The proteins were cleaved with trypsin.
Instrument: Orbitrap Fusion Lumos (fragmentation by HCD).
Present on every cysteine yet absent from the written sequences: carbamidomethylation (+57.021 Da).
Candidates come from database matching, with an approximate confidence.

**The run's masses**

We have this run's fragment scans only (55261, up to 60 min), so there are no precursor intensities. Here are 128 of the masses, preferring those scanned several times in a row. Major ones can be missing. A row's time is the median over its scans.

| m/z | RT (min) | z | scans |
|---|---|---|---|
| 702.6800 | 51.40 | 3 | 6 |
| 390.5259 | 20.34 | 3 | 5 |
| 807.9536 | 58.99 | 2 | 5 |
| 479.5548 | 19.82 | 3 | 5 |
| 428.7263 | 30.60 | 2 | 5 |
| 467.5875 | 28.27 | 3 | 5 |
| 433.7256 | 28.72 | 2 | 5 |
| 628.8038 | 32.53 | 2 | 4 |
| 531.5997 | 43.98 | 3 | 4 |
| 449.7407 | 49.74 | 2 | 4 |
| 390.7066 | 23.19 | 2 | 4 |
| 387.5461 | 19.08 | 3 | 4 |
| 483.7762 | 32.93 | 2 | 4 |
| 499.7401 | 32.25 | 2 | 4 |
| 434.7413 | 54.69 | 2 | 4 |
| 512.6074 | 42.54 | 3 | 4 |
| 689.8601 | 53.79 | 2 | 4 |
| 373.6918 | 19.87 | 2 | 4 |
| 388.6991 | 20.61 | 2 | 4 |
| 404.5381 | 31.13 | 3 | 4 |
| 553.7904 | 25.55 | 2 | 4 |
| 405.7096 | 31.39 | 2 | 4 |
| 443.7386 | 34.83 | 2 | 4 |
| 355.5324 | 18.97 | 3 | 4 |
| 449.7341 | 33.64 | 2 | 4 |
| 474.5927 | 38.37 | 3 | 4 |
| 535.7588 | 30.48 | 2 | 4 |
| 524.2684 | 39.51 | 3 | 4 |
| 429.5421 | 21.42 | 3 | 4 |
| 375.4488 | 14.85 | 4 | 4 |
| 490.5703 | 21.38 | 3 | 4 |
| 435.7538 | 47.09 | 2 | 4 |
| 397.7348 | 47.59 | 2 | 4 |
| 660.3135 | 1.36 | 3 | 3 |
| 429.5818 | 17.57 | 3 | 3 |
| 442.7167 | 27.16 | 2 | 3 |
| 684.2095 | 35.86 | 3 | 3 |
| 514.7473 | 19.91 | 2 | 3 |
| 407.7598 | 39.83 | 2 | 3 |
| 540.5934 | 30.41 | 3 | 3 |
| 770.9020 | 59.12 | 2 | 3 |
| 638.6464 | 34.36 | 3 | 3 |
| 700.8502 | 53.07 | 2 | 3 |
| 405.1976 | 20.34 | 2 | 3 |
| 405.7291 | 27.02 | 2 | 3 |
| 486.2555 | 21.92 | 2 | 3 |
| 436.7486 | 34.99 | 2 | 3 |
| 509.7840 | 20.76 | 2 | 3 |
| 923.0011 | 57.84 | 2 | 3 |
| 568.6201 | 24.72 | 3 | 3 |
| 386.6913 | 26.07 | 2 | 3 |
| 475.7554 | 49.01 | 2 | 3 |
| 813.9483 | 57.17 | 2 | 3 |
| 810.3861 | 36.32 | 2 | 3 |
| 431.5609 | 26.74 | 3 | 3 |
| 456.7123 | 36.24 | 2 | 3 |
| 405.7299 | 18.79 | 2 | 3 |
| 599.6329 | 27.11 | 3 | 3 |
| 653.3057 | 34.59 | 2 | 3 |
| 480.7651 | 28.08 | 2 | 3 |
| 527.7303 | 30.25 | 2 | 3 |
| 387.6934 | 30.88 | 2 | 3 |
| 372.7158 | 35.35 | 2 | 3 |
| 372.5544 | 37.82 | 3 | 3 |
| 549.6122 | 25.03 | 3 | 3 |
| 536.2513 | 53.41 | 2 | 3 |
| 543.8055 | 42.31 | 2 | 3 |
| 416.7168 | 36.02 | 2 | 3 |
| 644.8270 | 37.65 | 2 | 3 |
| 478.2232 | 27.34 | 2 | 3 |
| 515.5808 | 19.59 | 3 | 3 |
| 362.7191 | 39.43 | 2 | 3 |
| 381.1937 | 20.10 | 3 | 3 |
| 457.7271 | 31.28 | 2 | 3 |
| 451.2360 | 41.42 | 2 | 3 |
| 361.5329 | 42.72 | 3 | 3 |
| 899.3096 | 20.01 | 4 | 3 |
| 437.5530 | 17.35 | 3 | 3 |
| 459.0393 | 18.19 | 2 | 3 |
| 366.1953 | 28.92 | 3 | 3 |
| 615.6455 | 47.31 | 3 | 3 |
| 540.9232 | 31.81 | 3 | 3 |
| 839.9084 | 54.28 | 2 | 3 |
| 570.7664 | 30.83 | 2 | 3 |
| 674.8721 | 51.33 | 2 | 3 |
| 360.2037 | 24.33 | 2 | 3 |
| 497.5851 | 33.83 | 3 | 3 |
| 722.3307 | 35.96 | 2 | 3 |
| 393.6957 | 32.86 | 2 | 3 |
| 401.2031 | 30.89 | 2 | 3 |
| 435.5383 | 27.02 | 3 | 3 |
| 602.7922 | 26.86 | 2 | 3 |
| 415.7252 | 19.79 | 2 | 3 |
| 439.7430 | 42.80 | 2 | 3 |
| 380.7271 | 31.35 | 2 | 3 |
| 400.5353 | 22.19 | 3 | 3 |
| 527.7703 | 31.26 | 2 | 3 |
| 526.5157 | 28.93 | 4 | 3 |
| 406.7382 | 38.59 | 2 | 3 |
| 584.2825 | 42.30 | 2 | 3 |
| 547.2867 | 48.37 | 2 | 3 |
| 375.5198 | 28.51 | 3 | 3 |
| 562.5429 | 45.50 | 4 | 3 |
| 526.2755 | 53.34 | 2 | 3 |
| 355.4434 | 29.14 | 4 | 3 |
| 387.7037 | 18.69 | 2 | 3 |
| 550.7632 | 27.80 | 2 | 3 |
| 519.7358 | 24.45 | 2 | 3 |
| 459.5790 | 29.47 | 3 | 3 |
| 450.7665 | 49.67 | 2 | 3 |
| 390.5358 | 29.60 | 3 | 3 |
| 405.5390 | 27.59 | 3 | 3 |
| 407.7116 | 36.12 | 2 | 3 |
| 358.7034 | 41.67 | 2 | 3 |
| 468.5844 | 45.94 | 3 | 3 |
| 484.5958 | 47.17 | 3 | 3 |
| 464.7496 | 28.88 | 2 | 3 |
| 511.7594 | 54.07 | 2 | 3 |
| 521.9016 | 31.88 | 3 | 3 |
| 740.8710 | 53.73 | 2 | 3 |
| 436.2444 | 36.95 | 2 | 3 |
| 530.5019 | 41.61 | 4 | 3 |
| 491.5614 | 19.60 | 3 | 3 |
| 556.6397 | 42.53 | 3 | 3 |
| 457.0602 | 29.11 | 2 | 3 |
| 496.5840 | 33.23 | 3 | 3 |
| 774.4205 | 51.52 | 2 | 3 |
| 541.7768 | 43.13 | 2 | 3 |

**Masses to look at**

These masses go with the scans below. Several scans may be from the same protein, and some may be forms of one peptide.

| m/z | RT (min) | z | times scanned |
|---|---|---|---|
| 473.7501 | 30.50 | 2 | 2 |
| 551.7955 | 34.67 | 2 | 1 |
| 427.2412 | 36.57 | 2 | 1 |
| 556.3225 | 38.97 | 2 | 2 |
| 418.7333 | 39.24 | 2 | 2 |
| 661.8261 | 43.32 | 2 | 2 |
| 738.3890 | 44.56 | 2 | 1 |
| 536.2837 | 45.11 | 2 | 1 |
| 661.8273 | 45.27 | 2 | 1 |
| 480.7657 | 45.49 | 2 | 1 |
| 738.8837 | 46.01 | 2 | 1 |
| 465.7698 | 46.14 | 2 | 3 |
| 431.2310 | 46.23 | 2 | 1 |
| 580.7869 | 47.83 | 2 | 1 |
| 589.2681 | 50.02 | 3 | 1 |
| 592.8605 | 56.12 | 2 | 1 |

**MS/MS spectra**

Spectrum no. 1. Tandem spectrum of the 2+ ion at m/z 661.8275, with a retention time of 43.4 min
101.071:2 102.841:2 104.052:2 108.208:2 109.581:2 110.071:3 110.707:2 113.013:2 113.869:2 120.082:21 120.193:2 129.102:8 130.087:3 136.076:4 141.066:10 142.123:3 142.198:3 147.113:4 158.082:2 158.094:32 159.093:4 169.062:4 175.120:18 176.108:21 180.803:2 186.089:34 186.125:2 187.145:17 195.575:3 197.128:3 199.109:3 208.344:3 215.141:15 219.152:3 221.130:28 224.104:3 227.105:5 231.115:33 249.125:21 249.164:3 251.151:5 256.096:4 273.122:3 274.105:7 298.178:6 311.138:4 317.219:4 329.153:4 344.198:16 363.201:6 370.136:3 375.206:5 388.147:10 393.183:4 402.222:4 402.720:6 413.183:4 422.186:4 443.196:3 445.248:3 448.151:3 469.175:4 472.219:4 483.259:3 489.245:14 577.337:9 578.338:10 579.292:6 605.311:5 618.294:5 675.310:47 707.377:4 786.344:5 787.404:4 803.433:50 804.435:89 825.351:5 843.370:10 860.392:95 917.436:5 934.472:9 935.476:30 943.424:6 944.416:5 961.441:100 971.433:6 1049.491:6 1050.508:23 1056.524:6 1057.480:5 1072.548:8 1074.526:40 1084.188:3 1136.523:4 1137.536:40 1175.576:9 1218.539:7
Likeliest peptide: FTLTGQGENAQ(deam)R
Chance of being right: 0.95
Next best: none in contention
Interpreted peaks: y9 at 961.44, y8 at 860.39, y6 at 675.31, y10 at 1074.53, int GQ at 186.09, b2-H2O at 231.12, y1-NH3 at 158.09, a2 at 221.13, b2 at 249.13, F immonium at 120.08, y1 at 175.12, int TL-CO at 187.15, b3-H2O at 344.20, int TL at 215.14, y4 at 489.25, y8-NH3 at 843.37, y11 at 1175.58, y9-H2O at 943.42, y10-H2O at 1056.52, y7-NH3 at 786.34, y5 at 618.29, y9-NH3 at 944.42, y8-NH3++ at 422.19, y7-H2O++ at 393.18, y4-NH3 at 472.22, y6-H2O++ at 329.15, b4-H2O at 445.25, int TL-H2O at 197.13, Q immonium at 101.07

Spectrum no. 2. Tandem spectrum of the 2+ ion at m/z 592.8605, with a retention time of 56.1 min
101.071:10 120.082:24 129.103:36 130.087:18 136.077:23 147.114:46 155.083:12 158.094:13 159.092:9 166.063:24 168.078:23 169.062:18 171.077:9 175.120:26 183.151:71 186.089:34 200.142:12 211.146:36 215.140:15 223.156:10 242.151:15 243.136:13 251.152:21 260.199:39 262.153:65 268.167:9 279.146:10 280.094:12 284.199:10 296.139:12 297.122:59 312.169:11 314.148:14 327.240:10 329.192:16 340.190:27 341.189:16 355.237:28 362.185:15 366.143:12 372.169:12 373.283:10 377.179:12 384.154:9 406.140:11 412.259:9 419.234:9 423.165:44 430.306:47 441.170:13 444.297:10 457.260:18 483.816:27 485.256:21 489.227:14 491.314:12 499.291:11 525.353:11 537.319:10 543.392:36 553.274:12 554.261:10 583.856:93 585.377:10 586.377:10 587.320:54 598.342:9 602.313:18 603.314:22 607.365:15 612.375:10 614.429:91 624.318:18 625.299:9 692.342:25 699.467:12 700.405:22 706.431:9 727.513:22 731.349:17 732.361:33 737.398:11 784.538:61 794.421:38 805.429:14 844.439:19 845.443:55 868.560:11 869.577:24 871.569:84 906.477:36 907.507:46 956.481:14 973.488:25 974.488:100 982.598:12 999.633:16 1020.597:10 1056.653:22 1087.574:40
Likeliest peptide: QGQSGIALGLIK
Chance of being right: 0.99
Next best: none in contention
Interpreted peaks: prec-H2O++ at 583.86, y6 at 614.43, y9 at 871.57, y8 at 784.54, b3-NH3 at 297.12, y4 at 430.31, y1 at 147.11, b10-H2O at 907.51, y2 at 260.20, b9-H2O at 794.42, y5 at 543.39, y1-H2O at 129.10, b2 at 186.09, int GIAL at 355.24, b2-H2O at 168.08, y7 at 727.51, y11 at 1056.65, b2-NH3 at 169.06, y1-NH3 at 130.09, b7-H2O at 624.32, y10 at 999.63, int GIA at 242.15, b3 at 314.15, a2 at 158.09, b6-H2O at 553.27, b3-H2O at 296.14, y10-NH3 at 982.60, y10-H2O++ at 491.31, b8-H2O at 737.40, a1 at 101.07, b6-NH3 at 554.26, y3 at 373.28, b11-H2O at 1020.60, int LGL at 284.20, b4-NH3 at 384.15, b7-NH3 at 625.30

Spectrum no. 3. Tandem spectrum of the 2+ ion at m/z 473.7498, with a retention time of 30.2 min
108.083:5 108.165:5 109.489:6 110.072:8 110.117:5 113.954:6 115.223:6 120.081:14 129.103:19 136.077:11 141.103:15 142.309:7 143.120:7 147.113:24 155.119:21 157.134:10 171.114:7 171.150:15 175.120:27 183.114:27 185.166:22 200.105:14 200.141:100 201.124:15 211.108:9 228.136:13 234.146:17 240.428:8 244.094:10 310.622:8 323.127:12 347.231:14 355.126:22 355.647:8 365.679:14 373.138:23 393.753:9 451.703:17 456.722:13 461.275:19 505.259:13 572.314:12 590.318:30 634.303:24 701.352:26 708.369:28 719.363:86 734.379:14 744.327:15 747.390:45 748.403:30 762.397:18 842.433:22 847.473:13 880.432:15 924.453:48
Likeliest peptide: NIEENLSK
Chance of being right: 0.99
Next best: none in contention
Interpreted peaks: a2 at 200.14, y6 at 719.36, y5 at 590.32, y6-H2O at 701.35, y1 at 147.11, int EEN at 373.14, int EEN-H2O at 355.13, y4 at 461.28, y1-H2O at 129.10, y2 at 234.15, y3 at 347.23, b2 at 228.14, y5-H2O at 572.31, b2-NH3 at 211.11

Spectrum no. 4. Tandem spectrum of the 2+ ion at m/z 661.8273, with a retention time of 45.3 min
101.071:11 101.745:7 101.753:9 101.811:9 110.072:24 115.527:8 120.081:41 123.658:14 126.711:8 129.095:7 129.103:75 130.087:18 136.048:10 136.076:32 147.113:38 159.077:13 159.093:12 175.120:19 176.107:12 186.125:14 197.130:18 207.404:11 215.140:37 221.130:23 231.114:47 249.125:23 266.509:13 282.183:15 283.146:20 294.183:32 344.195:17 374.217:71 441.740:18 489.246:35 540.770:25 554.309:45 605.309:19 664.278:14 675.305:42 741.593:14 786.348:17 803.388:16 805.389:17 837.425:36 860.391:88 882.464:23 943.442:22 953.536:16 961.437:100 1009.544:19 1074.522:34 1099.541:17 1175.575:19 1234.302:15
Same precursor as scan 1, but 2 min later. A modification may sit on another residue here, which would move the fragments between the two sites. Recurring here: that scan's b2, y1, y4, y6, y8, y9, y10 and y11.
Likeliest peptide: FTLTGQGEN(deam)AQR
Chance of being right: 0.95
Next best: FTLTGQGENAQ(deam)R, 0.05
Interpreted peaks for the leading candidate: y9 at 961.44, y8 at 860.39, y3 at 374.22, b2-H2O at 231.11, y6 at 675.31, F immonium at 120.08, int TL at 215.14, y4 at 489.25, y10 at 1074.52, a2 at 221.13, b2 at 249.13, y1 at 175.12, y11 at 1175.58, int TL-H2O at 197.13, y7-NH3 at 786.35, b3-H2O at 344.20, int TG at 159.08, Q immonium at 101.07

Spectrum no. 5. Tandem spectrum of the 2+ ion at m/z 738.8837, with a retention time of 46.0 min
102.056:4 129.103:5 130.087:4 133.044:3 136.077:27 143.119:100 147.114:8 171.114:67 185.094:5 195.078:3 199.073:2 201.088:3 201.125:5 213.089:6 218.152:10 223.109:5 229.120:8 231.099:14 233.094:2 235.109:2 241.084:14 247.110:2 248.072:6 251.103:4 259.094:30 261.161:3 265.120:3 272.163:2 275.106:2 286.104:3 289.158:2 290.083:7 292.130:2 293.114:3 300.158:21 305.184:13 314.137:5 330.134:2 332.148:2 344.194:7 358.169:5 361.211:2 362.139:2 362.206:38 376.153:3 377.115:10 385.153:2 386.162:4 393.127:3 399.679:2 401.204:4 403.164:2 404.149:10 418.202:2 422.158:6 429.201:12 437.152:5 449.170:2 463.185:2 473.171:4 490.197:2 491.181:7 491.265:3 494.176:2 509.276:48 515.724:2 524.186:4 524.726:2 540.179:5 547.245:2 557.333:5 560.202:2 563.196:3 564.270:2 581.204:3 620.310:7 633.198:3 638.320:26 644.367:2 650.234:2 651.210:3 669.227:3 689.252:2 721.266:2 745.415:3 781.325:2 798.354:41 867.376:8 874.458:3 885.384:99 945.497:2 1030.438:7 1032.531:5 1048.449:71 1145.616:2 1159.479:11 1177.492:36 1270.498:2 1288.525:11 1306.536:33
Likeliest peptide: TTELSAETSPVVN(deam)K
Chance of being right: 0.75
Next best: other, 0.25
Interpreted peaks: y1 at 147.11, y1-H2O at 129.10, y10 at 1032.53, y5 at 557.33, b3-H2O at 314.14, b2-H2O at 185.09, y1-NH3 at 130.09, E immonium at 102.06, y8 at 874.46, y7 at 745.42, y9 at 945.50, y11 at 1145.62, b3 at 332.15, y6 at 644.37, y3 at 361.21

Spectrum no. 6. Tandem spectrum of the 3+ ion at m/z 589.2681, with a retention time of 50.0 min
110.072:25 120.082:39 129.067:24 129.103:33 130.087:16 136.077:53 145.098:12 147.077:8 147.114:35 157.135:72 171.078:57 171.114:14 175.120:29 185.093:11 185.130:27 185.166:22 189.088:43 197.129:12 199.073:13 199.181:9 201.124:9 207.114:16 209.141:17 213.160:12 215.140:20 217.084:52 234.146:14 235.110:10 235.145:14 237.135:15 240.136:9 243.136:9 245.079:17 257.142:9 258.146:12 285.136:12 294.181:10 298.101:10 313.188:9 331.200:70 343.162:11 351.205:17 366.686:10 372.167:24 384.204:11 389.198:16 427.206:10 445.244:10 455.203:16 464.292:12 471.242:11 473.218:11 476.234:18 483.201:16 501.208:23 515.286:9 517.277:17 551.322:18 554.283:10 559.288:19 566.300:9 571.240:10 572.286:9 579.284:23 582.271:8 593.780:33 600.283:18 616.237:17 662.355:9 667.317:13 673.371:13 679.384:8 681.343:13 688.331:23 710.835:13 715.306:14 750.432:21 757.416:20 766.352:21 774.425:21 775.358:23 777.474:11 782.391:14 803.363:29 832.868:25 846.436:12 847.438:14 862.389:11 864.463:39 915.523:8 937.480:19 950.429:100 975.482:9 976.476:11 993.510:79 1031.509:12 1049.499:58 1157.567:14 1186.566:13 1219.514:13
Likeliest peptide: TDESFHVFDENNPSK
Chance of being right: 0.99
Next best: none in contention
Interpreted peaks: y8 at 950.43, y3 at 331.20, y9 at 1049.50, b2 at 217.08, a2 at 189.09, F immonium at 120.08, y1 at 147.11, y10++ at 593.78, y1-H2O at 129.10, y7 at 803.36, H immonium at 110.07, y14++ at 832.87, int SFH at 372.17, y13++ at 775.36, y6 at 688.33, y13-H2O++ at 766.35, y5 at 559.29, y1-NH3 at 130.09, y2 at 234.15, b2-H2O at 199.07, y12++ at 710.84, y11++ at 667.32, y10 at 1186.57, int FHV at 384.20, int SFHV at 471.24, y4 at 445.24, y3-H2O at 313.19

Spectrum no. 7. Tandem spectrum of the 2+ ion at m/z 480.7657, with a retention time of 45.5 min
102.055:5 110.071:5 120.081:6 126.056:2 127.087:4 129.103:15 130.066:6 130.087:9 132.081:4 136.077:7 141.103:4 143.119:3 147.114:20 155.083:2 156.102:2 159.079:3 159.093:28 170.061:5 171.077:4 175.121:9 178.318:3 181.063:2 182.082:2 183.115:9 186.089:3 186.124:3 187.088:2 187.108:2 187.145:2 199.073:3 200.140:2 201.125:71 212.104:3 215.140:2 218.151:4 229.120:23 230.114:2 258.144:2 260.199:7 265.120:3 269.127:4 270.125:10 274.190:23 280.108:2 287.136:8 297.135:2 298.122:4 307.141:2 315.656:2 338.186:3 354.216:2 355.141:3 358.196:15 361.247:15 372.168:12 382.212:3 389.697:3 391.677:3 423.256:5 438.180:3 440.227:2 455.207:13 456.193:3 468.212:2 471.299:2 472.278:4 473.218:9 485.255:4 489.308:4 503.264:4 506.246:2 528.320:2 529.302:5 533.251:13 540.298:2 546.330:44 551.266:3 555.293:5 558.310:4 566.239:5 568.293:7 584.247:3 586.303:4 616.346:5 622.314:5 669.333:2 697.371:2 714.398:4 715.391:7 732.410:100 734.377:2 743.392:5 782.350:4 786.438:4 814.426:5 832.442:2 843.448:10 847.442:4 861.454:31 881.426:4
Likeliest peptide: VEWGQTIK
Chance of being right: 0.99
Next best: none in contention
Interpreted peaks: y6 at 732.41, a2 at 201.13, y5 at 546.33, y7 at 861.45, W immonium at 159.09, b2 at 229.12, y1 at 147.11, y1-H2O at 129.10, y3 at 361.25, y6-NH3++ at 358.20, int WGQ at 372.17, y7-H2O at 843.45, y1-NH3 at 130.09, int WGQT at 473.22, int GQT at 287.14, y2 at 260.20, E immonium at 102.06, y5-NH3 at 529.30, int GQT-H2O at 269.13, y6-H2O at 714.40, y4 at 489.31, y4-NH3 at 472.28, int GQ at 186.09, int QT-H2O at 212.10, int QT at 230.11, int TI-CO at 187.15, int TI at 215.14, y4-H2O at 471.30, y5-H2O at 528.32

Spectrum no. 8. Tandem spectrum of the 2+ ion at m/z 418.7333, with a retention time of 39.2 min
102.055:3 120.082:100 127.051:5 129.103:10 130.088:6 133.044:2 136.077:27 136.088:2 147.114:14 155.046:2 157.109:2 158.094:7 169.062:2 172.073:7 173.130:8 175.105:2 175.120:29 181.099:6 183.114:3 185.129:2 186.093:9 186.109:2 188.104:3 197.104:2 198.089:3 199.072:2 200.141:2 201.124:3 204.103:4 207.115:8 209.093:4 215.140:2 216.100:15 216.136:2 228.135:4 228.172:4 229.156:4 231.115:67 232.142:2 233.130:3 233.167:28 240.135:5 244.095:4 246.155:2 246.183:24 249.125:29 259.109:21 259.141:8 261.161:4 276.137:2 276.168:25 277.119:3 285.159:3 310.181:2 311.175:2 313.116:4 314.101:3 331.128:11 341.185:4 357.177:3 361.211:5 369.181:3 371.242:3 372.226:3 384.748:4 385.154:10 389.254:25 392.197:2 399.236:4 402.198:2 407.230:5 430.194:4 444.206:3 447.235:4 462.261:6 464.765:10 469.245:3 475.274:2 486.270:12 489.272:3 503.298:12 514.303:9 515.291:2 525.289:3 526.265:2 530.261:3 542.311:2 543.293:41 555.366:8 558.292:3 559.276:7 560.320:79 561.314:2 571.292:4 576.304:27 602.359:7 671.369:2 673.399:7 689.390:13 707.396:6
Likeliest peptide: FLNTDVK
Chance of being right: 0.99
Next best: none in contention
Interpreted peaks: F immonium at 120.08, a2 at 233.17, y5 at 576.30, y2 at 246.18, y1 at 147.11, y6 at 689.39, int NTD at 331.13, y1-H2O at 129.10, y5-NH3 at 559.28, y1-NH3 at 130.09, y4 at 462.26, y3 at 361.21, int NTD-H2O at 313.12, b2 at 261.16, y2-H2O at 228.17, int NTDV at 430.19, y2-NH3 at 229.16, y5-H2O at 558.29

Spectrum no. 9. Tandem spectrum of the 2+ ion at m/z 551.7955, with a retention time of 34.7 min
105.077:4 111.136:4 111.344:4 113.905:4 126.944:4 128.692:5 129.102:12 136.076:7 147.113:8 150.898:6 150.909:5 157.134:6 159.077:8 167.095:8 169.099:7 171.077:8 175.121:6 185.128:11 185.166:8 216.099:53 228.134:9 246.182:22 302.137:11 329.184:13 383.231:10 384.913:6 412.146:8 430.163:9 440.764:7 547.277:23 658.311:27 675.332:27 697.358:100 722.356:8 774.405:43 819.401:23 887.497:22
Likeliest peptide: TNLVQGQ(deam)DVK
Chance of being right: 0.95
Next best: none in contention
Interpreted peaks: b2 at 216.10, y7 at 774.41, y6-NH3 at 658.31, y6 at 675.33, y5 at 547.28, y8 at 887.50, y2 at 246.18, b3 at 329.18, y1-H2O at 129.10, int NL at 228.13, y1 at 147.11

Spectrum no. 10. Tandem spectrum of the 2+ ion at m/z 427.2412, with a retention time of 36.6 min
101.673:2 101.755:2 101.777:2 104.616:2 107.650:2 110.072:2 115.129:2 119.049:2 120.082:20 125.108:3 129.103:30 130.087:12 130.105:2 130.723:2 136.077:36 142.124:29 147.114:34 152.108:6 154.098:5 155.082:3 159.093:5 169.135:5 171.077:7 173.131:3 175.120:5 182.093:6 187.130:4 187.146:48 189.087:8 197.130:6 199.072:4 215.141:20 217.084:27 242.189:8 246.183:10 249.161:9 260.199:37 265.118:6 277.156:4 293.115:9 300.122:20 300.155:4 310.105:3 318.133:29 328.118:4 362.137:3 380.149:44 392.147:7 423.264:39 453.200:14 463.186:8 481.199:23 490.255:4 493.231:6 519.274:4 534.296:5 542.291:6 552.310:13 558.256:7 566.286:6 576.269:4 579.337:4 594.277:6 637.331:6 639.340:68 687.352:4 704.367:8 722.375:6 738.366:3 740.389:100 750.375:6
Likeliest peptide: ITSEYLK
Chance of being right: 0.99
Next best: none in contention
Interpreted peaks: y6 at 740.39, y5 at 639.34, a2 at 187.15, int SEY at 380.15, y3 at 423.26, y2 at 260.20, Y immonium at 136.08, y1 at 147.11, y1-H2O at 129.10, int TSE at 318.13, int SE at 217.08, int TSEY at 481.20, int TSE-H2O at 300.12, b2 at 215.14, y4 at 552.31, y1-NH3 at 130.09, int YL-CO at 249.16, int EY at 293.12, int TS at 189.09, y2-H2O at 242.19, int TS-H2O at 171.08, a5 at 566.29, b5 at 594.28, b2-H2O at 197.13, y6-H2O at 722.38, int SEYL at 493.23, y4-H2O at 534.30, b5-H2O at 576.27, int SE-H2O at 199.07, int YL at 277.16, int SEY-H2O at 362.14, y1-H2O iso1 at 130.11

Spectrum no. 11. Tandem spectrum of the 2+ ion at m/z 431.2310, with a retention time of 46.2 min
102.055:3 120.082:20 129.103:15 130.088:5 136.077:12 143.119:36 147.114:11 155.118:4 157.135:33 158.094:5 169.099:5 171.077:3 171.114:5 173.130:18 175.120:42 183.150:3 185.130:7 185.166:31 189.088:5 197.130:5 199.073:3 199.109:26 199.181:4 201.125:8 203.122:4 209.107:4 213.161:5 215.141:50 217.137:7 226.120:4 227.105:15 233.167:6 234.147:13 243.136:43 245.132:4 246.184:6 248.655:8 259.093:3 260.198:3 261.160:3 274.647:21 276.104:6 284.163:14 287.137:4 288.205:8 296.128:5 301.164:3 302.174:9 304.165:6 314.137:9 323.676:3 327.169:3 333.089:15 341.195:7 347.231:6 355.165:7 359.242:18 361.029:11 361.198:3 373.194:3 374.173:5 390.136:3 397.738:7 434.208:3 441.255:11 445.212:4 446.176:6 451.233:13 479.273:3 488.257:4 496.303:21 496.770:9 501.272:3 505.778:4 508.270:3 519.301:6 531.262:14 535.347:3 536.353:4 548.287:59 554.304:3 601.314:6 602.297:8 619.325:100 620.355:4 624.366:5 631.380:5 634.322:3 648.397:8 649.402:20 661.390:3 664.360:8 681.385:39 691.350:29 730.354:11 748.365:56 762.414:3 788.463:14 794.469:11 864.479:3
Likeliest peptide: IEAPFER
Chance of being right: 0.99
Next best: none in contention
Interpreted peaks: y5 at 619.33, y4 at 548.29, y6 at 748.37, a2 at 215.14, b2 at 243.14, y1 at 175.12, y4++ at 274.65, F immonium at 120.08, y4-NH3 at 531.26, y3 at 451.23, y6-H2O at 730.35, y5-NH3 at 602.30, y2 at 304.17, y5-H2O at 601.31, int PFE at 374.17, y1-NH3 at 158.09, int EAPF at 445.21, y2-NH3 at 287.14, y3-NH3 at 434.21, y5-H2O++ at 301.16, E immonium at 102.06

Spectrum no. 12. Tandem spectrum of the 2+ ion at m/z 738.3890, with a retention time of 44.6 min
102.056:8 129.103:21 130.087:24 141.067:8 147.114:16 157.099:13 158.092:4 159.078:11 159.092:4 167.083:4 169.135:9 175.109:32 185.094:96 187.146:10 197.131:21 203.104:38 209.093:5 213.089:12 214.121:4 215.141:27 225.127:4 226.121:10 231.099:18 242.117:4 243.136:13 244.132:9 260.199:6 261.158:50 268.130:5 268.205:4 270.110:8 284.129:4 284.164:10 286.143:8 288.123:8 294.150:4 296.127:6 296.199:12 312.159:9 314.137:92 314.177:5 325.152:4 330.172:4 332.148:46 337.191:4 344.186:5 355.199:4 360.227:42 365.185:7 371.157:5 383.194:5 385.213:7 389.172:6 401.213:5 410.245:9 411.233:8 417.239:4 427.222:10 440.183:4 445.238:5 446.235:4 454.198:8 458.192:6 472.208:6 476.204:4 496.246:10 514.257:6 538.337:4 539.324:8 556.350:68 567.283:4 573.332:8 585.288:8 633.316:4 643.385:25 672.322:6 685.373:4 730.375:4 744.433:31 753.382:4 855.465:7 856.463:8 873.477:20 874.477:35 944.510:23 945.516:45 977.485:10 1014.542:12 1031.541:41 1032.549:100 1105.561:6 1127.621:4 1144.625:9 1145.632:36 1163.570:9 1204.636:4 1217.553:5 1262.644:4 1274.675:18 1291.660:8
Likeliest peptide: TTELSAETSPVVNK
Chance of being right: 0.99
Next best: none in contention
Interpreted peaks: b2-H2O at 185.09, b3-H2O at 314.14, y5 at 556.35, y2 at 261.16, b3 at 332.15, y3 at 360.23, y10 at 1031.54, b2 at 203.10, a2 at 175.11, y7 at 744.43, int EL-CO at 215.14, y6 at 643.39, y1-NH3 at 130.09, y9 at 944.51, y1-H2O at 129.10, int PV at 197.13, y8 at 873.48, int TE at 231.10, y1 at 147.11, int EL at 243.14, int TE-H2O at 213.09, int PVV at 296.20, int SA at 159.08, int SPV at 284.16, b4-H2O at 427.22, int PVVN at 410.25, y11 at 1144.63, y2-NH3 at 244.13, int PV-CO at 169.14, E immonium at 102.06, int SAE-H2O at 270.11, int TSP at 286.14, int SA-H2O at 141.07, y5-NH3 at 539.32, int SAE at 288.12, b6-H2O at 585.29, int TSPV at 385.21, y8-H2O at 855.47, int SAET at 389.17, b5-H2O at 514.26, int TEL at 344.19, int TSP-H2O at 268.13, b4 at 445.24, a4 at 417.24, int VN at 214.12, int EL-H2O at 225.13

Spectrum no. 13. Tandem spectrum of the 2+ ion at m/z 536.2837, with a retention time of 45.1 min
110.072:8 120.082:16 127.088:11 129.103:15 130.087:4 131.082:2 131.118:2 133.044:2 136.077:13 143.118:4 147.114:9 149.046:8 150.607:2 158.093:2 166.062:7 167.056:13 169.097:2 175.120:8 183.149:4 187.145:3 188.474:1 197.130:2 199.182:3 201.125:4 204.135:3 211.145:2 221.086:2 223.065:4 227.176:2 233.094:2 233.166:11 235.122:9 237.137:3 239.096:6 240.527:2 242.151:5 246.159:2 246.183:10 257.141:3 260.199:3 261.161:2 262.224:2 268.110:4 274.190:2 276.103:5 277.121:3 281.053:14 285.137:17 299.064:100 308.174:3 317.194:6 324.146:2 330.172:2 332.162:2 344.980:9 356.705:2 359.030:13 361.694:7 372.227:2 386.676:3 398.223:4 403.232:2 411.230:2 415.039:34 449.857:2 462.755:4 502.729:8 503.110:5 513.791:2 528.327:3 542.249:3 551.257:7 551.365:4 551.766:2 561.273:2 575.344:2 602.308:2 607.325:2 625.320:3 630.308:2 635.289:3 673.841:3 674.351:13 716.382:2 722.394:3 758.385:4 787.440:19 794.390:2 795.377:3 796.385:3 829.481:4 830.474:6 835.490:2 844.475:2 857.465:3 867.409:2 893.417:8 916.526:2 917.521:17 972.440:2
Likeliest peptide: FHILEN(deam)AAR
Chance of being right: 0.90
Next best: none in contention
Interpreted peaks: y7 at 787.44, b2 at 285.14, F immonium at 120.08, y6 at 674.35, y1 at 175.12, H immonium at 110.07, y3 at 317.19, b3 at 398.22, y8++ at 462.76, a2 at 257.14, y5 at 561.27, y1-NH3 at 158.09, y2 at 246.16

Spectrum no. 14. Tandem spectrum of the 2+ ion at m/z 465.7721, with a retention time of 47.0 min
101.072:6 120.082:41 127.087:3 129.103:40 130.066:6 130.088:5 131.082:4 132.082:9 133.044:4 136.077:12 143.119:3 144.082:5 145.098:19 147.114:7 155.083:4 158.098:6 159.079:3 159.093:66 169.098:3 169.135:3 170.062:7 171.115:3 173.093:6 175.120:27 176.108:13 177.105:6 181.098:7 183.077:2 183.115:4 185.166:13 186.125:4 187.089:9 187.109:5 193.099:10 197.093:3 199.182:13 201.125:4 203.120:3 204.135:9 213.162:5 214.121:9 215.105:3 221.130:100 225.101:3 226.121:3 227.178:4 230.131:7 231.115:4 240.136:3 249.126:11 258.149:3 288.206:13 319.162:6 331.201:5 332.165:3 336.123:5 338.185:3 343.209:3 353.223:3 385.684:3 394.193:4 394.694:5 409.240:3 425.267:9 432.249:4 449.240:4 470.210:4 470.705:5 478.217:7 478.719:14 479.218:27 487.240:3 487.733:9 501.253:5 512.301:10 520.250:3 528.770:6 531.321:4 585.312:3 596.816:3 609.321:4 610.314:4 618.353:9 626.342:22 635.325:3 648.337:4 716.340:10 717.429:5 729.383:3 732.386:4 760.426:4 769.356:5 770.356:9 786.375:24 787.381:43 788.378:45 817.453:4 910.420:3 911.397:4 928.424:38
Likeliest peptide: VNVSVLDGK
Chance of being right: 0.90
Next best: none in contention
Interpreted peaks: y1-H2O at 129.10, y2 at 204.14, y6 at 618.35, b2 at 214.12, y1 at 147.11, y3 at 319.16, y7 at 717.43, y1-NH3 at 130.09, y2-NH3 at 187.11, a2 at 186.13, y4 at 432.25, y5 at 531.32, b2-NH3 at 197.09

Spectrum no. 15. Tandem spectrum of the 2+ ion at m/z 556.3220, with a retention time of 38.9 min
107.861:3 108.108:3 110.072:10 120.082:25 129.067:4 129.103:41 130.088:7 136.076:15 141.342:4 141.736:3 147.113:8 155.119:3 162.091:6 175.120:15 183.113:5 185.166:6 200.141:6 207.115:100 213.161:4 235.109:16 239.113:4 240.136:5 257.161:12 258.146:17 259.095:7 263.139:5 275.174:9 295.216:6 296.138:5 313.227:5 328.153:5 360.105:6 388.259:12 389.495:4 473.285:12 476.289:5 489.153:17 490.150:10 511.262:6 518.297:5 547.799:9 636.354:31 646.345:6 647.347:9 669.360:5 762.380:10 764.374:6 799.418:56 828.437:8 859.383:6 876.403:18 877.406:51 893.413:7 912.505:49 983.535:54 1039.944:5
Likeliest peptide: KAIYYAINR
Chance of being right: 0.99
Next best: none in contention
Interpreted peaks: y6 at 799.42, y8 at 983.54, y7 at 912.51, y5 at 636.35, y1 at 175.12, Y immonium at 136.08, y4 at 473.29, prec-NH3++ at 547.80, int AIYY at 511.26, b3-H2O at 295.22, b2 at 200.14, b3 at 313.23, b4 at 476.29, b2-NH3 at 183.11

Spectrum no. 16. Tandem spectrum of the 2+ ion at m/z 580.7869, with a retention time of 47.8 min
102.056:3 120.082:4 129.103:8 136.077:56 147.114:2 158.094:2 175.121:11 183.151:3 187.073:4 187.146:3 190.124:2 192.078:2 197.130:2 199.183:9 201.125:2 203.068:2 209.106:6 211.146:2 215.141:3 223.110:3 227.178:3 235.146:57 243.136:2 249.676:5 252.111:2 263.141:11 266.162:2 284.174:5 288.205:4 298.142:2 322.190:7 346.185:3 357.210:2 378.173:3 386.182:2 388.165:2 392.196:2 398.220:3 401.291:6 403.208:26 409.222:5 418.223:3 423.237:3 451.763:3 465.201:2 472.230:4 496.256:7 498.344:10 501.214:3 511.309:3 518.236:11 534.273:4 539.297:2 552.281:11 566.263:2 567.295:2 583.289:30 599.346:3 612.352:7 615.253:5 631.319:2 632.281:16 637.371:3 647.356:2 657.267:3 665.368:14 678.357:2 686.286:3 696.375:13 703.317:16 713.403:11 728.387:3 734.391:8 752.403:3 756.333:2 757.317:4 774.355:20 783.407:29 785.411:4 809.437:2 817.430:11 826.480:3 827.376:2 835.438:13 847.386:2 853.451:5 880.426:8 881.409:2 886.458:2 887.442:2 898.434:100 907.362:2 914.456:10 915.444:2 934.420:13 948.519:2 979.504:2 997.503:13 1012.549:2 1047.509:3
Likeliest peptide: YVDSLSSYAR
Chance of being right: 0.99
Next best: none in contention
Interpreted peaks: y8 at 898.43, a2 at 235.15, Y immonium at 136.08, y5 at 583.29, y7 at 783.41, y6 at 696.38, y9 at 997.50, y1 at 175.12, b2 at 263.14, y8-H2O at 880.43, y4 at 496.26, y3 at 409.22, b3 at 378.17, int DS at 203.07, y3-NH3 at 392.20, int SL at 201.13, y8-NH3 at 881.41, y6-H2O at 678.36, y1-NH3 at 158.09, y5-NH3 at 566.26, b4 at 465.20

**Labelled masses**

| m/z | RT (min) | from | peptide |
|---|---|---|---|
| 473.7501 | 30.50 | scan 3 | NIEENLSK |
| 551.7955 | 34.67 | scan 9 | TNLVQGQ(deam)DVK |
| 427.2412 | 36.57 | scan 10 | ITSEYLK |
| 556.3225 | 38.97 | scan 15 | KAIYYAINR |
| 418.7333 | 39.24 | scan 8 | FLNTDVK |
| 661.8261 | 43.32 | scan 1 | FTLTGQGENAQ(deam)R |
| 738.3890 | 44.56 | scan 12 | TTELSAETSPVVNK |
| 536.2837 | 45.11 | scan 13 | FHILEN(deam)AAR |
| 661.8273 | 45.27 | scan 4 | FTLTGQGEN(deam)AQR (site uncertain) |
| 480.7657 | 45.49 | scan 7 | VEWGQTIK |
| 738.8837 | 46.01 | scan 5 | TTELSAETSPVVN(deam)K (uncertain) |
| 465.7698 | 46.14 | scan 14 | VNVSVLDGK |
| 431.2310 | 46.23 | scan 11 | IEAPFER |
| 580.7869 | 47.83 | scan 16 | YVDSLSSYAR |
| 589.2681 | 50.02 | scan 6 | TDESFHVFDENNPSK |
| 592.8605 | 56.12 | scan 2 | QGQSGIALGLIK |